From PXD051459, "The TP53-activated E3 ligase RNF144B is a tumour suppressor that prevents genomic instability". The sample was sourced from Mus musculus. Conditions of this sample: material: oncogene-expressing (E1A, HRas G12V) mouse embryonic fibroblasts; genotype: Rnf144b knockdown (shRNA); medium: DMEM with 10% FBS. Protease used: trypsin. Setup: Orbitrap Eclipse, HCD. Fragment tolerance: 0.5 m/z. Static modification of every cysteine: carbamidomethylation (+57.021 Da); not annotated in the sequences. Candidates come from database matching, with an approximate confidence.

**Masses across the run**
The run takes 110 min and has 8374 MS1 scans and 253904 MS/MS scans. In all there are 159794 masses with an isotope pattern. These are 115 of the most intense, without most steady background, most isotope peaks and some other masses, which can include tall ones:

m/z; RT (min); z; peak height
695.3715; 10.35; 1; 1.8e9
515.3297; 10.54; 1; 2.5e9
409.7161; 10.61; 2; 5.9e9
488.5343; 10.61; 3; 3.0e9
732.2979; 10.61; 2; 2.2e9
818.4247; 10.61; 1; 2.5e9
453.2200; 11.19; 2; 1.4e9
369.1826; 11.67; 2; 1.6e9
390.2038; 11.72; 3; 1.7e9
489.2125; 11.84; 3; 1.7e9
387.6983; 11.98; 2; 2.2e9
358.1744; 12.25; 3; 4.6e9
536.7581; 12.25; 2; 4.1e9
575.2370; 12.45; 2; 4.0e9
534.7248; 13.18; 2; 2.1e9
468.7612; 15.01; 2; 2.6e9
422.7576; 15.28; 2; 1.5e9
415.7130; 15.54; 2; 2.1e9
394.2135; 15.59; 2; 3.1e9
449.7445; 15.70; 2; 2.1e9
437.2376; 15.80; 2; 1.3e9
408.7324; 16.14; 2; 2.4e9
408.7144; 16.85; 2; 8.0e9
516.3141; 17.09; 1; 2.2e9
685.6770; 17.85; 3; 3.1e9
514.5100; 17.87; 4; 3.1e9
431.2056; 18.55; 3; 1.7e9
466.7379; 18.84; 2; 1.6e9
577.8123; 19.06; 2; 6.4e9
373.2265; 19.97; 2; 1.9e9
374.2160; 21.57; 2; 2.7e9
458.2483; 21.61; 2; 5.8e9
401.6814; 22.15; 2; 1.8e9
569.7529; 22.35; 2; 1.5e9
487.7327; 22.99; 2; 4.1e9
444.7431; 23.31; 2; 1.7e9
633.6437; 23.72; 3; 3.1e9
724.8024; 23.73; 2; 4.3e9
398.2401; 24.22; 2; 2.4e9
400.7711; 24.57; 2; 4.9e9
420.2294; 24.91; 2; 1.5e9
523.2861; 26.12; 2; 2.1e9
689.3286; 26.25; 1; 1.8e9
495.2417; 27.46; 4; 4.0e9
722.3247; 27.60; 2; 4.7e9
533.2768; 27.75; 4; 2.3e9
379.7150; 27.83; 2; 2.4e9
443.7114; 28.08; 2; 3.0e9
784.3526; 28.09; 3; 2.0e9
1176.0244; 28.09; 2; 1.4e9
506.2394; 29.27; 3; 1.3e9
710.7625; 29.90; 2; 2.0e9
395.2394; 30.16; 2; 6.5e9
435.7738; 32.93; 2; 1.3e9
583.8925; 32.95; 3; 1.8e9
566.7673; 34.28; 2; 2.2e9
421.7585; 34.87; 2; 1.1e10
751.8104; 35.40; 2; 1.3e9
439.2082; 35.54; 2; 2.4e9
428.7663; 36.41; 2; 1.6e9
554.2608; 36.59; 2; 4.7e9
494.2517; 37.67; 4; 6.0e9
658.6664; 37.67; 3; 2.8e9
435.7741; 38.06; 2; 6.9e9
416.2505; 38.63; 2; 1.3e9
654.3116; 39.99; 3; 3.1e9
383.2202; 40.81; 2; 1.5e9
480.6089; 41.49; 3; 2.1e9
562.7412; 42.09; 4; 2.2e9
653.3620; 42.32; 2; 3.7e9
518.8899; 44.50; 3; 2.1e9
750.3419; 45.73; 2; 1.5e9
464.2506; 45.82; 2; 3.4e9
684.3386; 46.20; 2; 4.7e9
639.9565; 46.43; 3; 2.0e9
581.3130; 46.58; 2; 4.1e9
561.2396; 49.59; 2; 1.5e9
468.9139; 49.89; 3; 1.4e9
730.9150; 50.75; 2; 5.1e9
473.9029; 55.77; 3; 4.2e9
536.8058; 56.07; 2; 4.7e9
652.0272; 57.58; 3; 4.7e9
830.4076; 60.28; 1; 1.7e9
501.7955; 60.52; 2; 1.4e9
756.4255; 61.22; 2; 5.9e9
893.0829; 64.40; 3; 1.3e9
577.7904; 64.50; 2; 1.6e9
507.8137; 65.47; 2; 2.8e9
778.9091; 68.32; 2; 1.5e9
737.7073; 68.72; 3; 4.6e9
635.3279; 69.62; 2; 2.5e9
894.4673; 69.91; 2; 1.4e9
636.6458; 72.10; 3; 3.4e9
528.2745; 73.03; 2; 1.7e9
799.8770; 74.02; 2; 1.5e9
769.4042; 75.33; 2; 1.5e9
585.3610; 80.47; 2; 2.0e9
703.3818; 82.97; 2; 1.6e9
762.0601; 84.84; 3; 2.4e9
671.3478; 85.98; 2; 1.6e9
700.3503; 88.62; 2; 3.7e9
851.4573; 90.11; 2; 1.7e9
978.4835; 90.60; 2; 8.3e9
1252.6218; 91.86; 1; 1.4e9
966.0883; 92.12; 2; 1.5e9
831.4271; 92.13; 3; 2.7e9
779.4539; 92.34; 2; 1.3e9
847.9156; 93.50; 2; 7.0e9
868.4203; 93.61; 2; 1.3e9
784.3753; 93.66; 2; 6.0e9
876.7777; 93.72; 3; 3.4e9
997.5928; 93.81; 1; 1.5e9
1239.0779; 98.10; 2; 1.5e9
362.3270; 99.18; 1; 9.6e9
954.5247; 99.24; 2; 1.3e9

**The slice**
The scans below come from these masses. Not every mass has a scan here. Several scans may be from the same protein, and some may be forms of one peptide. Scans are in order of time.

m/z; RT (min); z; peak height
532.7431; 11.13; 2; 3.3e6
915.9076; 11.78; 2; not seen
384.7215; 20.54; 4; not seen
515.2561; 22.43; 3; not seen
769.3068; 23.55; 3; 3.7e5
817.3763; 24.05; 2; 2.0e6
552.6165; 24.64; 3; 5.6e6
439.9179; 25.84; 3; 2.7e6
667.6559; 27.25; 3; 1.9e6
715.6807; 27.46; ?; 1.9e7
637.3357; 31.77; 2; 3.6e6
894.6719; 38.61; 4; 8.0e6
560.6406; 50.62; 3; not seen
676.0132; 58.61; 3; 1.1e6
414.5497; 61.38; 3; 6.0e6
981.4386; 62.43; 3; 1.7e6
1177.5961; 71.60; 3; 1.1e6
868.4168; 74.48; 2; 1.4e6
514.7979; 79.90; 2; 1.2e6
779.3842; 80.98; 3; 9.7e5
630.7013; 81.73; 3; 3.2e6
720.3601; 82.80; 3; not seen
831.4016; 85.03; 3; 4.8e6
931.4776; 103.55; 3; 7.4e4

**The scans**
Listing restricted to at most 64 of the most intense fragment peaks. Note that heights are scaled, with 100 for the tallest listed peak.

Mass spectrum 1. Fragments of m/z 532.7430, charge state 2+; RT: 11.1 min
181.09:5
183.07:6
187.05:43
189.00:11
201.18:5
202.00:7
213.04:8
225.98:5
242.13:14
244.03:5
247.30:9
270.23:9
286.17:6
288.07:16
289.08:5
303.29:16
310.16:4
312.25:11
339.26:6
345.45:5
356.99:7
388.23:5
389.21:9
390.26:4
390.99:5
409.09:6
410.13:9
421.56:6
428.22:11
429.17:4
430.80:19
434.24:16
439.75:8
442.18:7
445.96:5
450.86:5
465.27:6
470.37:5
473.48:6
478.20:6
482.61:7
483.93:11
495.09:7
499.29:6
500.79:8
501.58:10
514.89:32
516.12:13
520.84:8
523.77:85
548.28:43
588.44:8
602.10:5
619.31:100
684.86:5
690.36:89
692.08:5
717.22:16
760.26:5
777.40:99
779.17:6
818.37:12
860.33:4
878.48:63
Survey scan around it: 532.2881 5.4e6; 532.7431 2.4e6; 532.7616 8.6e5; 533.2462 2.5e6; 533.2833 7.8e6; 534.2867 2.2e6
Proposed sequence: GETSAANMQR
Conf.: almost certain, 99%
Other contenders: -
Protein: DNA ligase (Lig1, Q3U4X8)
Peak annotations: b2 at 187.05 | b3-H2O at 270.23 | y2-NH3 at 286.17 | b3 at 288.07 | y2 at 303.29 | y5^2 at 310.16 | y7^2 at 389.21 | b5-H2O at 428.22 | y8-H2O^2 at 430.80 | y3 at 434.24 | y8^2 at 439.75 | b6-H2O at 499.29 | precursor-H2O^2 at 523.77 | y4 at 548.28 | y5 at 619.31 | y6 at 690.36 | y7 at 777.40 | y8-H2O at 860.33 | y8 at 878.48

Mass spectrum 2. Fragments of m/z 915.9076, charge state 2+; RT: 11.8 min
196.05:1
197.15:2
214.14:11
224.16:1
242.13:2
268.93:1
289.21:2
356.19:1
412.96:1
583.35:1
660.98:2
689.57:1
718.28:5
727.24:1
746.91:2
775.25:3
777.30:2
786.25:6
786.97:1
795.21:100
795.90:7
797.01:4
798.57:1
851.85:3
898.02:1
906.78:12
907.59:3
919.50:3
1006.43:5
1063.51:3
Proposed sequence: QIPGGGSGGGGSGSGGGGGGSGGGR
Conf.: highly likely, 90%
Other contenders: -
Protein: Signal recognition particle subunit SRP68 (Srp68, Q8BMA6)
Peak annotations: a2 or y2-H2O at 214.14 | b2 at 242.13 | y3 at 289.21 | y10 at 718.28 | y11 at 775.25 | y23-H2O^2 at 786.25 | y23^2 at 795.21 | y24^2 at 851.85 | precursor-H2O^2 at 906.78 | y13 at 919.50 | y14 at 1006.43 | y15 at 1063.51

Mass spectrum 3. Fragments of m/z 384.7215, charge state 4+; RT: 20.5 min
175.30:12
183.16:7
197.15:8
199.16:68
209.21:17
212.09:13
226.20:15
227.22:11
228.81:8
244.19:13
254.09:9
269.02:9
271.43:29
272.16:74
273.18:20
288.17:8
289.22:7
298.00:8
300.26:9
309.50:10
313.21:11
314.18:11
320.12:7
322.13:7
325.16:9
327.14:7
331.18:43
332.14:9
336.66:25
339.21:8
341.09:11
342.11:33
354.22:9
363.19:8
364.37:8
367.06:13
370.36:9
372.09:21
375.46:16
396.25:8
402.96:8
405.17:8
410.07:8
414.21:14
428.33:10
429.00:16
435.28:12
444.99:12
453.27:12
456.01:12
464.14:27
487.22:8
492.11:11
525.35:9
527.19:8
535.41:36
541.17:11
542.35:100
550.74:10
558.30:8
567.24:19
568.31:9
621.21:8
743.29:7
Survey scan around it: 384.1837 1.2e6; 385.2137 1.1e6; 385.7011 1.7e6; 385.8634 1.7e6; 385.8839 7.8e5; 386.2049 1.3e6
Proposed sequence: KPIGGNIIAHASTTR
Conf.: almost certain, 99%
Other contenders: -
Protein: DNA repair protein RAD51 homolog 1 (Rad51, Q08297)
Peak annotations: y1 at 175.30 | b2 at 226.20 | b3-NH3 at 322.13 | b3 at 339.21 | y7-H2O^2 at 363.19 | b4 at 396.25 | y8^2 at 429.00 | b5-H2O at 435.28 | b5 at 453.27 | y4 at 464.14 | y5 at 535.41 | y10^2 at 542.35 | b6 at 567.24 | b6 13C at 568.31 | y7 at 743.29

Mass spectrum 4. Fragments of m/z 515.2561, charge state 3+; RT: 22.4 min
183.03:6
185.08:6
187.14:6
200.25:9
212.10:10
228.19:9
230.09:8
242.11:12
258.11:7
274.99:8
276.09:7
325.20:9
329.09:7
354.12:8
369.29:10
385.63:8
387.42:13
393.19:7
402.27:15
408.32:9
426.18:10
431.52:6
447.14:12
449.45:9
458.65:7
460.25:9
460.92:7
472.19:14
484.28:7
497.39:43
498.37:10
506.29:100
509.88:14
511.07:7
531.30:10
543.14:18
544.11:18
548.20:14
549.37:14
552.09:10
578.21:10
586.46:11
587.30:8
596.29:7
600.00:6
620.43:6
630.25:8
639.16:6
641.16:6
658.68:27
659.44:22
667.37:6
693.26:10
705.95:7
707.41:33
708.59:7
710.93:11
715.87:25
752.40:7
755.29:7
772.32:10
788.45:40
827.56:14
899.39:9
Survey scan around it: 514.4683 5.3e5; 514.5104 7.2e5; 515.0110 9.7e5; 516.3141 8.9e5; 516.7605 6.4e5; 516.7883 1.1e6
Proposed sequence: LNTQGSHLGSCIEK
Conf.: almost certain, 99%
Other contenders: -
Protein: SH3 domain-binding protein 5-like (Sh3bp5l, Q99LH9)
Peak annotations: a2 at 200.25 | b2 at 228.19 | y2-H2O at 258.11 | b3 at 329.09 | b8^2 at 426.18 | y4-H2O at 531.30 | y4 at 549.37 | b11^2 at 578.21 | y12^2 at 658.68 | y6 at 693.26 | y13^2 at 715.87

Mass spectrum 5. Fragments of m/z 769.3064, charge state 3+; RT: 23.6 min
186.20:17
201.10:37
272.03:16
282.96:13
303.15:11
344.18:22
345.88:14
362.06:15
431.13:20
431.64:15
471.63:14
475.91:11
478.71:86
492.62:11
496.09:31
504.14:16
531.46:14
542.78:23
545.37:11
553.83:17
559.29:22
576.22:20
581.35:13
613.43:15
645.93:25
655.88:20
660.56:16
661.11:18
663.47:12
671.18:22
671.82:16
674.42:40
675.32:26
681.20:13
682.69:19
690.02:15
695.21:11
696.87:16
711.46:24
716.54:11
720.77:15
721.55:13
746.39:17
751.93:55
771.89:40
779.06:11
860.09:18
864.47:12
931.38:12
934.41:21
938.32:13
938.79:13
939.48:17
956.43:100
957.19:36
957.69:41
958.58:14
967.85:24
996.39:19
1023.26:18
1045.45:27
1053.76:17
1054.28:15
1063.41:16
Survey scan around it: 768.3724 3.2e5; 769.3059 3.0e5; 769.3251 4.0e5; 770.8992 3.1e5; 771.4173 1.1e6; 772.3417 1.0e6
Proposed sequence: AEPMDTDDNSNCPGQNEQQR
Conf.: highly likely, 90%
Other contenders: -
Protein: Mediator of RNA polymerase II transcription subunit 7 (Med7, Q9CZB6)
Peak annotations: b2 at 201.10 | y2 at 303.15 | y3 at 431.13 | y8^2 at 478.71 | y5 at 674.42 | y12^2 at 716.54 | b17^2 or y8-H2O at 938.32 | y16^2 or y8-NH3 at 939.48 | y8 at 956.43 | y18^2 at 1053.76

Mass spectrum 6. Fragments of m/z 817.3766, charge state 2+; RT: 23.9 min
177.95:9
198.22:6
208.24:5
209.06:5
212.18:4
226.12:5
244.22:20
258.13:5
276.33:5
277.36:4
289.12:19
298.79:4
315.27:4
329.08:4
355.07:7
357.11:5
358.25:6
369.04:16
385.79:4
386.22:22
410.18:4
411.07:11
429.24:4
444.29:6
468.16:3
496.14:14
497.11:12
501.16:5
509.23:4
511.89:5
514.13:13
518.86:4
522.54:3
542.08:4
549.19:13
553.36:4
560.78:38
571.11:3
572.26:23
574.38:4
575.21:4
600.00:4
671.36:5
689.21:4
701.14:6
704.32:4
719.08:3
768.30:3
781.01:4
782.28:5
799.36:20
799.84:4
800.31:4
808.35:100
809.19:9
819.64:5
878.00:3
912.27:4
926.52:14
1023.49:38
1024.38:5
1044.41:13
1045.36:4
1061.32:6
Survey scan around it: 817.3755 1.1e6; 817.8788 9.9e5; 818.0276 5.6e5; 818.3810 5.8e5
Proposed sequence: QPCQPPPQEPCAPK
Conf.: almost certain, 99%
Other contenders: -
Protein: Cornifin-A (Sprr1a, Q62266)
Peak annotations: a2 at 198.22 | b2-H2O at 208.24 | b2-NH3 at 209.06 | y2 at 244.22 | y3 at 315.27 | a3 at 358.25 | b3-NH3 at 369.04 | b3 at 386.22 | b4-H2O at 496.14 | b4 at 514.13 | y10^2 at 560.78 | y5 at 572.26 | precursor-H2O^2 at 808.35 | y8 at 926.52 | y9 at 1023.49 | y9 13C at 1024.38 | b9-H2O at 1044.41

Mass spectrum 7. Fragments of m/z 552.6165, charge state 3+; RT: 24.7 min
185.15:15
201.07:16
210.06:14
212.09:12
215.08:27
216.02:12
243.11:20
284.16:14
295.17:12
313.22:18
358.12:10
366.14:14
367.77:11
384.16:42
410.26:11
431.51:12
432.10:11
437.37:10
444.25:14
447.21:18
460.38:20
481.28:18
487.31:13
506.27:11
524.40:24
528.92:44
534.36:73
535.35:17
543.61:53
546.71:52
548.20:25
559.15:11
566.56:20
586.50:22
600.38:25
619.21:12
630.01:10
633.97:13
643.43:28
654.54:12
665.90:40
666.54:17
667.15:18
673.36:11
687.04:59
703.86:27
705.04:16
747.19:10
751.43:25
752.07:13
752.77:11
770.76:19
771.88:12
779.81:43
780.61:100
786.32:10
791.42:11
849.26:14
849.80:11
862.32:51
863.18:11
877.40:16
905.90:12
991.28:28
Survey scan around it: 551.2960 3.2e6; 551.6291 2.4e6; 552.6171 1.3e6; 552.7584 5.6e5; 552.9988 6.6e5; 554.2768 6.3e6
Proposed sequence: PGESGGDGLRPQIASSK
Conf.: almost certain, 99%
Other contenders: -
Protein: Mediator of RNA polymerase II transcription subunit 1 (Med1, Q925J9)
Peak annotations: b3 at 284.16 | b5-H2O or y12^3 at 410.26 | y5-H2O at 487.31 | y10^2 at 528.92 | precursor-H2O^3 at 546.71 | y11^2 at 586.50 | b7 at 600.38 | y13^2 at 643.43 | y14^2 at 687.04 | y15^2 at 751.43 | y16^2 at 779.81

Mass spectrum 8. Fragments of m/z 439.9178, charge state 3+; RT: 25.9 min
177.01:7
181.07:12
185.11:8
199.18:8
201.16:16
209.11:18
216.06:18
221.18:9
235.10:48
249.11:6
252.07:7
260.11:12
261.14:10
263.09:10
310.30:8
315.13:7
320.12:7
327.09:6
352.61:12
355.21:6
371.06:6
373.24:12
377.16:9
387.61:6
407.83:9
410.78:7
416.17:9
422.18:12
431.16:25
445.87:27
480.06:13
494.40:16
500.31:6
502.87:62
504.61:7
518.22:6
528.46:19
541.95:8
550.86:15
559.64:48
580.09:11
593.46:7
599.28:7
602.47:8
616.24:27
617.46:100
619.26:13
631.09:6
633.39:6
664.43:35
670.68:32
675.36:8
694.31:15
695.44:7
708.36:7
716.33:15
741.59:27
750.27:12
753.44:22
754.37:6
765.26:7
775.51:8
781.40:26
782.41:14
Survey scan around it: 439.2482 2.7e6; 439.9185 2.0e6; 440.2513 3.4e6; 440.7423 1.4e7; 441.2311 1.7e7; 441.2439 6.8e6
Proposed sequence: SLINHHLSGLAR
Conf.: almost certain, 99%
Other contenders: -
Protein: Phosducin-like protein 3 (Pdcl3, Q8BVF2)
Peak annotations: b2 at 201.16 | b6^3 at 235.10 | y7^2 at 377.16 | y4 at 416.17 | y8^2 at 445.87 | y9^2 at 502.87 | y10^2 at 559.64 | y6 at 616.24 | y7 at 753.44 | y7 13C at 754.37

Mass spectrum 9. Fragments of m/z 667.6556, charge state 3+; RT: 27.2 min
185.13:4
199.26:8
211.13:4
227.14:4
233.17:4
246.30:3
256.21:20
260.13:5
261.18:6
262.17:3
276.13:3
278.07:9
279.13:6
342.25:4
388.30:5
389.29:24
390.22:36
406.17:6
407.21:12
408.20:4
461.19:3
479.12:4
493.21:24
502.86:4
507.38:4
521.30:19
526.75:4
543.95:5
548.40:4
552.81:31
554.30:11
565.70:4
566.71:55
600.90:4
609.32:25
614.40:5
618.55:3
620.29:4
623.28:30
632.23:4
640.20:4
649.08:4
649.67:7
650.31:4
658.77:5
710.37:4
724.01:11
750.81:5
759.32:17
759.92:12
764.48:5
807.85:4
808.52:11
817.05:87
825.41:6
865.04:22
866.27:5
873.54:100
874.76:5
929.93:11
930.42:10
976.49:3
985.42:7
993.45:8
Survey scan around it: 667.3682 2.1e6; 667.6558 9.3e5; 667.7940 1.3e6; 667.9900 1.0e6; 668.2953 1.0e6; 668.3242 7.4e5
Proposed sequence: AAILDANDSHQTDTSSQVK
Conf.: almost certain, 99%
Other contenders: -
Protein: Signal recognition particle subunit SRP68 (Srp68, Q8BMA6)
Peak annotations: y2 at 246.30 | b3 at 256.21 | y4 at 461.19 | y5 at 548.40 | y11^2 at 609.32 | y13^2 at 724.01 | y14^2 at 759.32 | y7 at 764.48 | y15^2 at 817.05 | y16^2 at 873.54 | y17^2 at 929.93 | y9 at 993.45

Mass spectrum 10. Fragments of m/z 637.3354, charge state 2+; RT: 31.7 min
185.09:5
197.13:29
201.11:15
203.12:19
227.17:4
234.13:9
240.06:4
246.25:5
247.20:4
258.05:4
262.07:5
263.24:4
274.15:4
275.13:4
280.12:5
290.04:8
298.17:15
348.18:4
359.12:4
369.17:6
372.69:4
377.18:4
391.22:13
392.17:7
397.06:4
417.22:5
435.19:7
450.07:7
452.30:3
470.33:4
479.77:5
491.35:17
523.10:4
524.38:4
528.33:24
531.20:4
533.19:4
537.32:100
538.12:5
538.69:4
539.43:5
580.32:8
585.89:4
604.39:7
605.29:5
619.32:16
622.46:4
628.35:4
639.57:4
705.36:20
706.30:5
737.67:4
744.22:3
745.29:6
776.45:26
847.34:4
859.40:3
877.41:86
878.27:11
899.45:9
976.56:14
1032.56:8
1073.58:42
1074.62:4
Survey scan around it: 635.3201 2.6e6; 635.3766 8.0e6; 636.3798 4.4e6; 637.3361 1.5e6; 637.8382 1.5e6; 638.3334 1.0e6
Proposed sequence: AEPVTATLSEQK
Conf.: almost certain, 99%
Other contenders: -
Protein: Alpha/beta-tubulin-N-acetyltransferase 9 (Nat9, Q3UG98)
Peak annotations: b2 at 201.11 | y2 at 275.13 | b3-H2O at 280.12 | b3 at 298.17 | a4 at 369.17 | a5 at 470.33 | y4 at 491.35 | y10-H2O^2 at 528.33 | y10^2 at 537.32 | y5 at 604.39 | precursor-H2O^2 at 628.35 | y6 at 705.36 | y6 13C at 706.30 | y7 at 776.45 | y8-H2O at 859.40 | y8 at 877.41 | y8 13C at 878.27 | y9 at 976.56 | y10 at 1073.58 | y10 13C at 1074.62

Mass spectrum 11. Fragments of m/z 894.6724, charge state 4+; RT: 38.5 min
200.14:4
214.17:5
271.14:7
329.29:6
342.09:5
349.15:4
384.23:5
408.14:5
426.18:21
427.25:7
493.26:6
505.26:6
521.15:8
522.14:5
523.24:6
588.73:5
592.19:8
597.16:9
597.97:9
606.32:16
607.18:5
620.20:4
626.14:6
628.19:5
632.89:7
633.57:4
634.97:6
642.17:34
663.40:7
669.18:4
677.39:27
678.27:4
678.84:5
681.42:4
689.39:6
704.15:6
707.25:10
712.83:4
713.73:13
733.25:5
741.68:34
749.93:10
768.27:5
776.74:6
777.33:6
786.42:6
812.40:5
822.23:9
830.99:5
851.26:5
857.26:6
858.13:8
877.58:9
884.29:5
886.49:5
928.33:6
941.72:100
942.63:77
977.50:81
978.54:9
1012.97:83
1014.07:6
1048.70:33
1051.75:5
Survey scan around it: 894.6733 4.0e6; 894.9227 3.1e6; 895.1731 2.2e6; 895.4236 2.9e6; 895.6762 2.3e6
Proposed sequence: SSGPPPPSGSSGSEAAAGAAAPASQHPATGTGAVQTEAMK
Conf.: highly likely, 90%
Other contenders: -
Protein: Caprin-1 (Caprin1, Q60865)
Peak annotations: b4 at 329.29 | y3 at 349.15 | b5-H2O at 408.14 | b5 at 426.18 | b5 13C at 427.25 | b6-H2O at 505.26 | b6 at 523.24 | y12^2 at 597.16 | b14^2 at 606.32 | b7 at 620.20 | b16^2 at 677.39 | y6 or b8 at 707.25 | y24^3 at 741.68 | y15^2 at 749.93 | b20^2 at 812.40 | b10 at 851.26 | y8 at 877.58 | y19^2 at 941.72 | y21^2 at 1012.97

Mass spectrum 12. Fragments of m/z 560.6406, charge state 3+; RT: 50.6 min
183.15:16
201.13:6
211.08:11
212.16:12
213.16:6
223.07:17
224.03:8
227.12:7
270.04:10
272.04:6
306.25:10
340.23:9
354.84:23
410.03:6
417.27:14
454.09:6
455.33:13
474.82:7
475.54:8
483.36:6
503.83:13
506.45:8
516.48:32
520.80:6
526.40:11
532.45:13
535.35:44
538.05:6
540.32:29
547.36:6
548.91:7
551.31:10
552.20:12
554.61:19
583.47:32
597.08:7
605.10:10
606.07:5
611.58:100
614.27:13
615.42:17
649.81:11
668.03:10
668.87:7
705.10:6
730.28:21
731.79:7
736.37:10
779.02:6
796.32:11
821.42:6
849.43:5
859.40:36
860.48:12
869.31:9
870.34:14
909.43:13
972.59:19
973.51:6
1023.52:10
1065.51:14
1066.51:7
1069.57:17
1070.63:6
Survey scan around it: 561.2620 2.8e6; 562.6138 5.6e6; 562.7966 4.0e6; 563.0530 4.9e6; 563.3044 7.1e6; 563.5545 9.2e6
Proposed sequence: RASPAGAPLEDVVIER
Conf.: almost certain, 99%
Other contenders: -
Protein: Peptidyl-prolyl cis-trans isomerase FKBP10 (Fkbp10, Q61576)
Peak annotations: b2-NH3 at 211.08 | b7^2 at 306.25 | b8^2 at 354.84 | y3 at 417.27 | a5 at 455.33 | b5 at 483.36 | y4 at 516.48 | y9-H2O^2 at 526.40 | y9^2 at 535.35 | b6 at 540.32 | precursor-H2O^3 at 554.61 | y5 at 615.42 | y6 at 730.28 | b9 at 821.42 | y7 at 859.40 | y7 13C at 860.48 | y8 at 972.59 | y8 13C at 973.51 | b11 at 1065.51 | b11 13C at 1066.51 | y9 at 1069.57 | y9 13C at 1070.63

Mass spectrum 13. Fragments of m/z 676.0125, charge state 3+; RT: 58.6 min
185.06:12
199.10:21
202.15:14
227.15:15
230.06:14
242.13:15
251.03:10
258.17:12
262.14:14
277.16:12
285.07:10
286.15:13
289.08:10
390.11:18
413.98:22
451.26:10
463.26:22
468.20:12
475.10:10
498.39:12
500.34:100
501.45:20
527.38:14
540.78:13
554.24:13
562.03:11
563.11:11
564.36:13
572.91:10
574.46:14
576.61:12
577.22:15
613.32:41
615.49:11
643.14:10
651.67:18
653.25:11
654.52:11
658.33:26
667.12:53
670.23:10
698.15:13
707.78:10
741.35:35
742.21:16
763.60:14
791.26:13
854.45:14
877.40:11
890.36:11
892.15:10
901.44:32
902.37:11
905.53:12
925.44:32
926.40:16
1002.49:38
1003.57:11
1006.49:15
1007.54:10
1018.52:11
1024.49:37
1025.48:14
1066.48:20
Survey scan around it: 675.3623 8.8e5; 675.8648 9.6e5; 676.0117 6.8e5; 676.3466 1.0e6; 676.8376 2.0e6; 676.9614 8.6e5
Proposed sequence: TQICHTLAVTCQLPIDR
Conf.: almost certain, 99%
Other contenders: -
Protein: DNA repair protein RAD51 homolog 1 (Rad51, Q08297)
Peak annotations: a2 or y3^2 at 202.15 | b2 at 230.06 | y7^2 at 451.26 | b8^2 at 463.26 | y4 at 500.34 | y4 13C at 501.45 | y5 at 613.32 | precursor-H2O^3 at 670.23 | b12^2 at 707.78 | b6 or y6 at 741.35 | b7 at 854.45 | y7 at 901.44 | y7 13C at 902.37 | b8 at 925.44 | y8 at 1002.49 | y8 13C at 1003.57 | b9-H2O at 1006.49 | b9-H2O 13C at 1007.54 | b9 at 1024.49 | b9 13C at 1025.48

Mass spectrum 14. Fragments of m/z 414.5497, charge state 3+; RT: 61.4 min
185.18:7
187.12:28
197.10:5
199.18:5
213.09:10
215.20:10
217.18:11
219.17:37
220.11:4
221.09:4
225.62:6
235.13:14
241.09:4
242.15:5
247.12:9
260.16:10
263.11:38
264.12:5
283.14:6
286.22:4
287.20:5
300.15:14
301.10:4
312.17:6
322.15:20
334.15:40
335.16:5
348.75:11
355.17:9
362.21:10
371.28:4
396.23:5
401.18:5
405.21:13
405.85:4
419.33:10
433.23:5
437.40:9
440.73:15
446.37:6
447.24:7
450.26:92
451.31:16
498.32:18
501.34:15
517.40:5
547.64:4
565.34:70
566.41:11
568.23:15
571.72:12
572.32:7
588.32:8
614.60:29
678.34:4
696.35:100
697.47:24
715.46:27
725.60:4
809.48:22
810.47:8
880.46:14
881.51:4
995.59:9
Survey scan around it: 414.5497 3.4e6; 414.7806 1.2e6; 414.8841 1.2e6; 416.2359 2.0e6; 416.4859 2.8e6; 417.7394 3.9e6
Proposed sequence: VFDAIMN(deam)FRK
Conf.: almost certain, 99%
Other contenders: -
Protein: Elongation factor 2 (Eef2, P58252)
Peak annotations: a2 at 219.17 | y3^2 at 225.62 | b2 at 247.12 | y4^2 at 283.14 | y2-NH3 at 286.22 | a3 at 334.15 | y5^2 at 348.75 | b3 at 362.21 | y6^2 or a4 at 405.21 | y7^2 at 440.73 | y3 at 450.26 | y3 13C at 451.31 | y8^2 at 498.32 | y4 at 565.34 | y4 13C at 566.41 | y9^2 at 571.72 | y5 at 696.35 | y5 13C at 697.47 | y6 at 809.48 | y6 13C at 810.47 | y7 at 880.46 | y7 13C at 881.51 | y8 at 995.59

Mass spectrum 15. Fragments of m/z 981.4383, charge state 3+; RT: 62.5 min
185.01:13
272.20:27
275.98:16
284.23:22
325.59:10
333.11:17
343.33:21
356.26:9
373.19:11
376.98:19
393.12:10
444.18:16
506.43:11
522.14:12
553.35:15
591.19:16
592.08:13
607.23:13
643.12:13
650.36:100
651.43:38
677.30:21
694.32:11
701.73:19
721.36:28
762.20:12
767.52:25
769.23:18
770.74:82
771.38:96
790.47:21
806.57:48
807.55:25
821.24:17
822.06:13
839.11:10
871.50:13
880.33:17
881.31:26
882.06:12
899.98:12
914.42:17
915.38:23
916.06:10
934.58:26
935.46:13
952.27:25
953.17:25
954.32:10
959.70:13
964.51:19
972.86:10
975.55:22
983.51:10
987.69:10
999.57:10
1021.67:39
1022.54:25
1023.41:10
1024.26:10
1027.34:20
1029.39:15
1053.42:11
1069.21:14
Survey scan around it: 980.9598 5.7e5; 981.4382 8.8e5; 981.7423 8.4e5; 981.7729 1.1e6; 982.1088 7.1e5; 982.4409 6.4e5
Proposed sequence: GGYDGYRPSFSNTPN(deam)SGYSQSQFTAPR
Conf.: more likely than not, 75%
Other contenders: GGYDGYRPSFSNTPNSGYSQ(deam)SQFTAPR (less likely, 5%)
Same sequence; the site is what is uncertain.
Protein: Caprin-1 (Caprin1, Q60865)
Peak annotations, assuming the first: y2 at 272.20 | y3 at 343.33 | b4 at 393.12 | y4 at 444.18 | b7 at 769.23 | y14^2 at 770.74 | y7 at 806.57 | y7 13C at 807.55 | b17^2 at 880.33 | y8 at 934.58 | y9 at 1021.67 | y9 13C at 1022.54 | b20^2 at 1069.21

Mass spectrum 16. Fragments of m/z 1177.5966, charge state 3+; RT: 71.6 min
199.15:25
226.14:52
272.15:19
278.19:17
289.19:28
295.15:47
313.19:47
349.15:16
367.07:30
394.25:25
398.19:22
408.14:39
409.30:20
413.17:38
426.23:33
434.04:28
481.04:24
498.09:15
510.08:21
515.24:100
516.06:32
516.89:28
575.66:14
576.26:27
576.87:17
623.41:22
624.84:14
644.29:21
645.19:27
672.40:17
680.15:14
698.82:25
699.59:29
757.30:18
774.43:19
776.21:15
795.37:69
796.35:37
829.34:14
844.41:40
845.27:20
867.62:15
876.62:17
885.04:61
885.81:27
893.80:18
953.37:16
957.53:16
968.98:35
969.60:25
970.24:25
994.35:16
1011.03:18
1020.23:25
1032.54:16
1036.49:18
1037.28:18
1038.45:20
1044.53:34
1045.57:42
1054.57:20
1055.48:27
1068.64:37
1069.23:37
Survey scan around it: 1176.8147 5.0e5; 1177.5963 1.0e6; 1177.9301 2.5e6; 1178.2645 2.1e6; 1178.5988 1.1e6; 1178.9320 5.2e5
Proposed sequence: RQQPIGDASTLQTPTPAPQSIPSDSLSLEPENR
Conf.: almost certain, 99%
Other contenders: -
Protein: CST complex subunit TEN1 (Ten1, Q9D7K2)
Peak annotations: y2-NH3 at 272.15 | y2 at 289.19 | b7^2 at 398.19 | b3 at 413.17 | y4 at 515.24 | y4 13C at 516.06 | b5 at 623.41 | y5 at 644.29 | y12^2 at 672.40 | b13^2 at 698.82 | y6 at 757.30 | b7 at 795.37 | b7 13C at 796.35 | y7 at 844.41 | y7 13C at 845.27 | y16^2 at 885.04 | y8 at 957.53 | y18^2 at 968.98 | b10-H2O at 1036.49 | y9 at 1044.53 | b10 at 1054.57

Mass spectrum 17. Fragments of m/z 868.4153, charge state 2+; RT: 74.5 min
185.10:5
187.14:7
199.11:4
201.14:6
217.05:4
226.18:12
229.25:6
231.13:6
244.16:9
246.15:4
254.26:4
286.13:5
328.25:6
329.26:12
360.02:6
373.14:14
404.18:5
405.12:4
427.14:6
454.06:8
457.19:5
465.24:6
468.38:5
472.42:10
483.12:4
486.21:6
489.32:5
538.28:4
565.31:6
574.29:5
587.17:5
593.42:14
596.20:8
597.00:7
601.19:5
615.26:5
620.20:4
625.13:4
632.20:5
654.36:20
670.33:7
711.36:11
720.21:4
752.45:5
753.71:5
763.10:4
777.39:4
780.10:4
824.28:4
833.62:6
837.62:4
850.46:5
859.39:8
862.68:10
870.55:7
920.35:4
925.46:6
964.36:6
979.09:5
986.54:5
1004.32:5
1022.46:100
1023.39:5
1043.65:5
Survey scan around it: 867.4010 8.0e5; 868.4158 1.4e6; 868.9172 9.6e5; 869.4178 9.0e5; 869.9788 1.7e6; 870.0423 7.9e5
Proposed sequence: VSGIDLEPTIDMSCAK
Conf.: almost certain, 99%
Other contenders: -
Protein: Prolyl 3-hydroxylase OGFOD1 (Ogfod1, Q3U0K8)
Peak annotations: b2 at 187.14 | y2-NH3 at 201.14 | b3-H2O at 226.18 | b3 at 244.16 | a4 at 329.26 | y4 at 465.24 | b5 at 472.42 | y5 at 596.20 | y6 at 711.36 | y8 at 925.46 | y9 at 1022.46 | y9 13C at 1023.39

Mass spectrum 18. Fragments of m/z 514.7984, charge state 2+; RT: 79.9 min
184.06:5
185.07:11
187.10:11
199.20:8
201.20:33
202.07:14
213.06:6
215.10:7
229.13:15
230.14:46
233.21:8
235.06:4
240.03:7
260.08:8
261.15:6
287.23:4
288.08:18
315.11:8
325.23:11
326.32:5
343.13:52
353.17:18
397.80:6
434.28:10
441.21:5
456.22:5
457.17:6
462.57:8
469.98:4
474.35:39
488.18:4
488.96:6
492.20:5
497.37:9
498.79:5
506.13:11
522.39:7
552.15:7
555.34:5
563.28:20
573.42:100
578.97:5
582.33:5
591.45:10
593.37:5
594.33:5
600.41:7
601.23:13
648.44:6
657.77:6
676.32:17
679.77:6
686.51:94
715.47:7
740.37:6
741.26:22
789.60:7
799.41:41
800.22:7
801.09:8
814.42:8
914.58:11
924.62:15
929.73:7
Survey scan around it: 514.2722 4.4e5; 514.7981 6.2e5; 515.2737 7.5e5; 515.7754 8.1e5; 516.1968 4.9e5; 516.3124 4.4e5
Proposed sequence: NDLIVWIR
Conf.: almost certain, 99%
Other contenders: -
Protein: DNA excision repair protein ERCC-6-like (Ercc6l, Q8BHK9)
Peak annotations: b2-NH3 at 213.06 | b2 at 230.14 | y4^2 at 287.23 | a3 at 315.11 | b3-H2O at 325.23 | b3 at 343.13 | y3 at 474.35 | precursor-H2O^2 at 506.13 | b5 at 555.34 | y4 at 573.42 | y5 at 686.51 | y6 at 799.41 | y6 13C at 800.22 | y7 at 914.58

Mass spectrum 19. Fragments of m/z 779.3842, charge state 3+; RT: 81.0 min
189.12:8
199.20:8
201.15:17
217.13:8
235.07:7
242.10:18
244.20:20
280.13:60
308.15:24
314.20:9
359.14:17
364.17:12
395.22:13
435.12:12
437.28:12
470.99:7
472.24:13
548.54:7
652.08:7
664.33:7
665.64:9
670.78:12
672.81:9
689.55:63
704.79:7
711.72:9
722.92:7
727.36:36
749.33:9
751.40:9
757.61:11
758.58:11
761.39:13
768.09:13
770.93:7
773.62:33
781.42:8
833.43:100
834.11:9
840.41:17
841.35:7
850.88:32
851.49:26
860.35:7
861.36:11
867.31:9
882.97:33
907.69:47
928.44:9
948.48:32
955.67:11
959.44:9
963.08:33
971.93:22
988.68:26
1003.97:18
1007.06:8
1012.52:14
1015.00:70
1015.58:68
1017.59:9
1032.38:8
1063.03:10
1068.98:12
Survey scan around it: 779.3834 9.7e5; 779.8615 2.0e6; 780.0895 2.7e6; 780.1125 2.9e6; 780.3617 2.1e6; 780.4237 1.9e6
Proposed sequence: CFSQLGEHPPDLDLPENLVR
Conf.: almost certain, 99%
Other contenders: -
Protein: Phosphoribosylformylglycinamidine synthase (Pfas, Q5SUR0)
Peak annotations: a2 at 280.13 | b2 at 308.15 | y6^2 at 364.17 | b3 at 395.22 | y12^2 at 689.55 | y6 at 727.36 | precursor-H2O^3 at 773.62 | y7 at 840.41 | y7 13C at 841.35 | y15^2 at 850.88 | y16^2 at 907.69 | y8 at 955.67 | b8 at 959.44 | y17^2 at 971.93 | y18^2 at 1015.00 | b18^2 at 1032.38

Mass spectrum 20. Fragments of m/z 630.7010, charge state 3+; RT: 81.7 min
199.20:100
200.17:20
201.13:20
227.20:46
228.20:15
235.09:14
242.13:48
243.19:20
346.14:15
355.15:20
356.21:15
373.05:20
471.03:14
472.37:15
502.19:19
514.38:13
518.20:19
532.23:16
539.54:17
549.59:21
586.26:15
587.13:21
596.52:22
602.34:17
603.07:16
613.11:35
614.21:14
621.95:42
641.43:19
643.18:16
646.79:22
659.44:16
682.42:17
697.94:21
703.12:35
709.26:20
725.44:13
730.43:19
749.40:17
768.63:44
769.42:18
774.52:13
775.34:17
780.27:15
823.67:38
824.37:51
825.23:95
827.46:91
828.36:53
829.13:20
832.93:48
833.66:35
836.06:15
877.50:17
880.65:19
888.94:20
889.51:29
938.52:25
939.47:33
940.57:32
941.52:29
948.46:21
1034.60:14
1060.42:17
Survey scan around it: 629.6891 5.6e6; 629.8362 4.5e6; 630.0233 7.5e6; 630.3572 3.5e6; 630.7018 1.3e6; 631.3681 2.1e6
Proposed sequence: LLQMITIHLPSPVTAQK
Conf.: almost certain, 99%
Other contenders: -
Protein: Elongation factor 2 (Eef2, P58252)
Peak annotations: a2 at 199.20 | b2 at 227.20 | y3 at 346.14 | b3 at 355.15 | y9^2 at 471.03 | b9^2 at 532.23 | y10^2 at 539.54 | y12^2 at 646.79 | b6-H2O at 682.42 | y13^2 at 703.12 | y7 at 730.43 | y14^2 at 768.63 | y8 at 827.46 | y8 13C at 828.36 | y15^2 at 832.93 | y16^2 at 888.94

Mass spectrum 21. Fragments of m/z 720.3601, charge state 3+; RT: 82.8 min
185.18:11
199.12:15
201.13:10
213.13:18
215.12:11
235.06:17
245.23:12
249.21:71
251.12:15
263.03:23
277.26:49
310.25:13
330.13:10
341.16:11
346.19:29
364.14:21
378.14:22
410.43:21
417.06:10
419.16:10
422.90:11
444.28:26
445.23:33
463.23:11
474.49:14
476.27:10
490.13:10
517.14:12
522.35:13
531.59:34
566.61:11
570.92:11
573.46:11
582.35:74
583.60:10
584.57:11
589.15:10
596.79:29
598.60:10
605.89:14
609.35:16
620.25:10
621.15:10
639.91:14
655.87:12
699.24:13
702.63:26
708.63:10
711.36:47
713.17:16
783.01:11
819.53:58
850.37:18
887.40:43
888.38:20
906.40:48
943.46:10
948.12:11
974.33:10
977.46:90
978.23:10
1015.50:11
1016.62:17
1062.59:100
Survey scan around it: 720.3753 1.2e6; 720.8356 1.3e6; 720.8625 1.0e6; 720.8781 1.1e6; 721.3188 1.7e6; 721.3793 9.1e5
Proposed sequence: unidentified

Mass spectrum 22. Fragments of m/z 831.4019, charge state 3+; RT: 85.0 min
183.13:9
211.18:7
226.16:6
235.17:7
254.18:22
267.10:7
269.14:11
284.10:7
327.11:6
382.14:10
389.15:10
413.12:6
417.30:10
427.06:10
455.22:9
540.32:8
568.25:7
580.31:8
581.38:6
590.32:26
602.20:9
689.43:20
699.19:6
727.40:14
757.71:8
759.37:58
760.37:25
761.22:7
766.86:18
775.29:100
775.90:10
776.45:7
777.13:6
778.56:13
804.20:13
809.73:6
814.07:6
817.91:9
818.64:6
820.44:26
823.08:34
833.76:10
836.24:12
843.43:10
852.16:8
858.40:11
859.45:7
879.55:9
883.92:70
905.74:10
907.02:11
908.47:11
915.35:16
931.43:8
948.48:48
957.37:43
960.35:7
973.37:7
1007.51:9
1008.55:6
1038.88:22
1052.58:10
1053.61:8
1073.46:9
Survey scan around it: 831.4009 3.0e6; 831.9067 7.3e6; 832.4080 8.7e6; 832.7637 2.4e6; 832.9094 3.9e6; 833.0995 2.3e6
Proposed sequence: PGVYYFPWEVSDGHVPEGSTLR
Conf.: highly likely, 90%
Other contenders: -
Protein: CST complex subunit TEN1 (Ten1, Q9D7K2)
Peak annotations: a3 at 226.16 | b3 at 254.18 | y5^2 at 267.10 | y3 at 389.15 | b4 at 417.30 | b5 at 580.31 | b6 at 727.40 | y7 at 759.37 | y7 13C at 760.37 | b14^2 at 817.91 | y8 at 858.40 | y8 13C at 859.45 | y16^2 at 883.92 | b16-H2O^2 at 907.02 | y17^2 at 957.37 | y18^2 at 1038.88 | y10 at 1052.58 | y10 13C at 1053.61

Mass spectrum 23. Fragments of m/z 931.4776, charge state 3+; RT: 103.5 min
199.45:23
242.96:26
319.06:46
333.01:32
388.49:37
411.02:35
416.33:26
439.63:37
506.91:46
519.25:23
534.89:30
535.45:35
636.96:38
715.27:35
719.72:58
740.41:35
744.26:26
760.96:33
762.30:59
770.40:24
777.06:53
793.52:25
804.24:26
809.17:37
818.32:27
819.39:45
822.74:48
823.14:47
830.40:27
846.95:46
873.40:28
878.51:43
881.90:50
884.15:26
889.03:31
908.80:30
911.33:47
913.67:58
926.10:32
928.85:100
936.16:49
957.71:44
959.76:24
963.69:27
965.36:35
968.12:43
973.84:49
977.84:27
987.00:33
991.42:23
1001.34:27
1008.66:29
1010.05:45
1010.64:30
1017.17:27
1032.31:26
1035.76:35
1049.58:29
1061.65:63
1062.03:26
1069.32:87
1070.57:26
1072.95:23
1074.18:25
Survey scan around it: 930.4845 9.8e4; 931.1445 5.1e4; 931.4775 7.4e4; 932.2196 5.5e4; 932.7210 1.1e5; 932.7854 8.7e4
Proposed sequence: TKMYLALQSLEQDLSKMAIMYWK selected as M+1
Conf.: about even, 45%
Other contenders: TKMYLALQ(deam)SLEQDLSKMAIMYWK (less likely, 20%); TKMYLALQSLEQ(deam)DLSKMAIMYWK (less likely, 5%)
Protein: Mediator of RNA polymerase II transcription subunit 1 (Med1, Q925J9), if the peptide is right
Peak annotations, assuming the first: y2 or a3 at 333.01 | b9^2 at 519.25 | y5 at 740.41 | a7 or y6-H2O at 793.52 | b14^2 at 818.32 | y14^2 at 878.51 | b17^2 at 991.42 | b19-H2O^2 at 1074.18

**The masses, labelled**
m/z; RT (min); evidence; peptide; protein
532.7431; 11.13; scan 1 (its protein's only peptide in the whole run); GETSAANMQR; Lig1 (rests on one peptide)
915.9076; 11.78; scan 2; QIPGGGSGGGGSGSGGGGGGSGGGR; Srp68
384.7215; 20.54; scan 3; KPIGGNIIAHASTTR; Rad51
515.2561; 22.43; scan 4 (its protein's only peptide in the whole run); LNTQGSHLGSCIEK; Sh3bp5l (rests on one peptide)
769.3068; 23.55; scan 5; AEPMDTDDNSNCPGQNEQQR; Med7
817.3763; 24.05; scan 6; QPCQPPPQEPCAPK; Sprr1a
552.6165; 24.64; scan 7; PGESGGDGLRPQIASSK; Med1
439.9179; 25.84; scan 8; SLINHHLSGLAR; Pdcl3
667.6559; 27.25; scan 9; AAILDANDSHQTDTSSQVK; Srp68
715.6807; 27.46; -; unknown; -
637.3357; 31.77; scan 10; AEPVTATLSEQK; Nat9
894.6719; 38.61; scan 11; SSGPPPPSGSSGSEAAAGAAAPASQHPATGTGAVQTEAMK; Caprin1
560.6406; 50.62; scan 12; RASPAGAPLEDVVIER; Fkbp10
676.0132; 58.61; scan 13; TQICHTLAVTCQLPIDR; Rad51
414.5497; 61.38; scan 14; VFDAIMN(deam)FRK; Eef2
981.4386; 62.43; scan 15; GGYDGYRPSFSNTPN(deam)SGYSQSQFTAPR (site uncertain); Caprin1
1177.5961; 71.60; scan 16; RQQPIGDASTLQTPTPAPQSIPSDSLSLEPENR; Ten1
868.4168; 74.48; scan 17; VSGIDLEPTIDMSCAK; Ogfod1
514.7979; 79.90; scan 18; NDLIVWIR; Ercc6l
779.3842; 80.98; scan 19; CFSQLGEHPPDLDLPENLVR; Pfas
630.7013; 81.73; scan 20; LLQMITIHLPSPVTAQK; Eef2
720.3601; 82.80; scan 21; unknown; -
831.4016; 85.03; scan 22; PGVYYFPWEVSDGHVPEGSTLR; Ten1
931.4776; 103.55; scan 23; TKMYLALQSLEQDLSKMAIMYWK selected as M+1 (only a guess); Med1, if the peptide is right

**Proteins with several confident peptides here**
- Scans 2 and 9: 2 peptides of Signal recognition particle subunit SRP68 (Srp68, Q8BMA6). These scans cover residues 6-30 and 529-547 of its 625 residues.
- Scans 3 and 13: 2 peptides of DNA repair protein RAD51 homolog 1 (Rad51, Q08297). These scans cover residues 134-150 and 285-299 of its 339 residues.
- Scans 11 and 15: 2 peptides of Caprin-1 (Caprin1, Q60865). These scans cover residues 14-53 and 632-658 of its 707 residues.
- Scans 14 and 20: 2 peptides of Elongation factor 2 (Eef2, P58252). These scans cover residues 300-309 and 350-366 of its 858 residues.
- Scans 16 and 22: 2 peptides of CST complex subunit TEN1 (Ten1, Q9D7K2). These scans cover residues 5-26 and 118-150 of its 161 residues.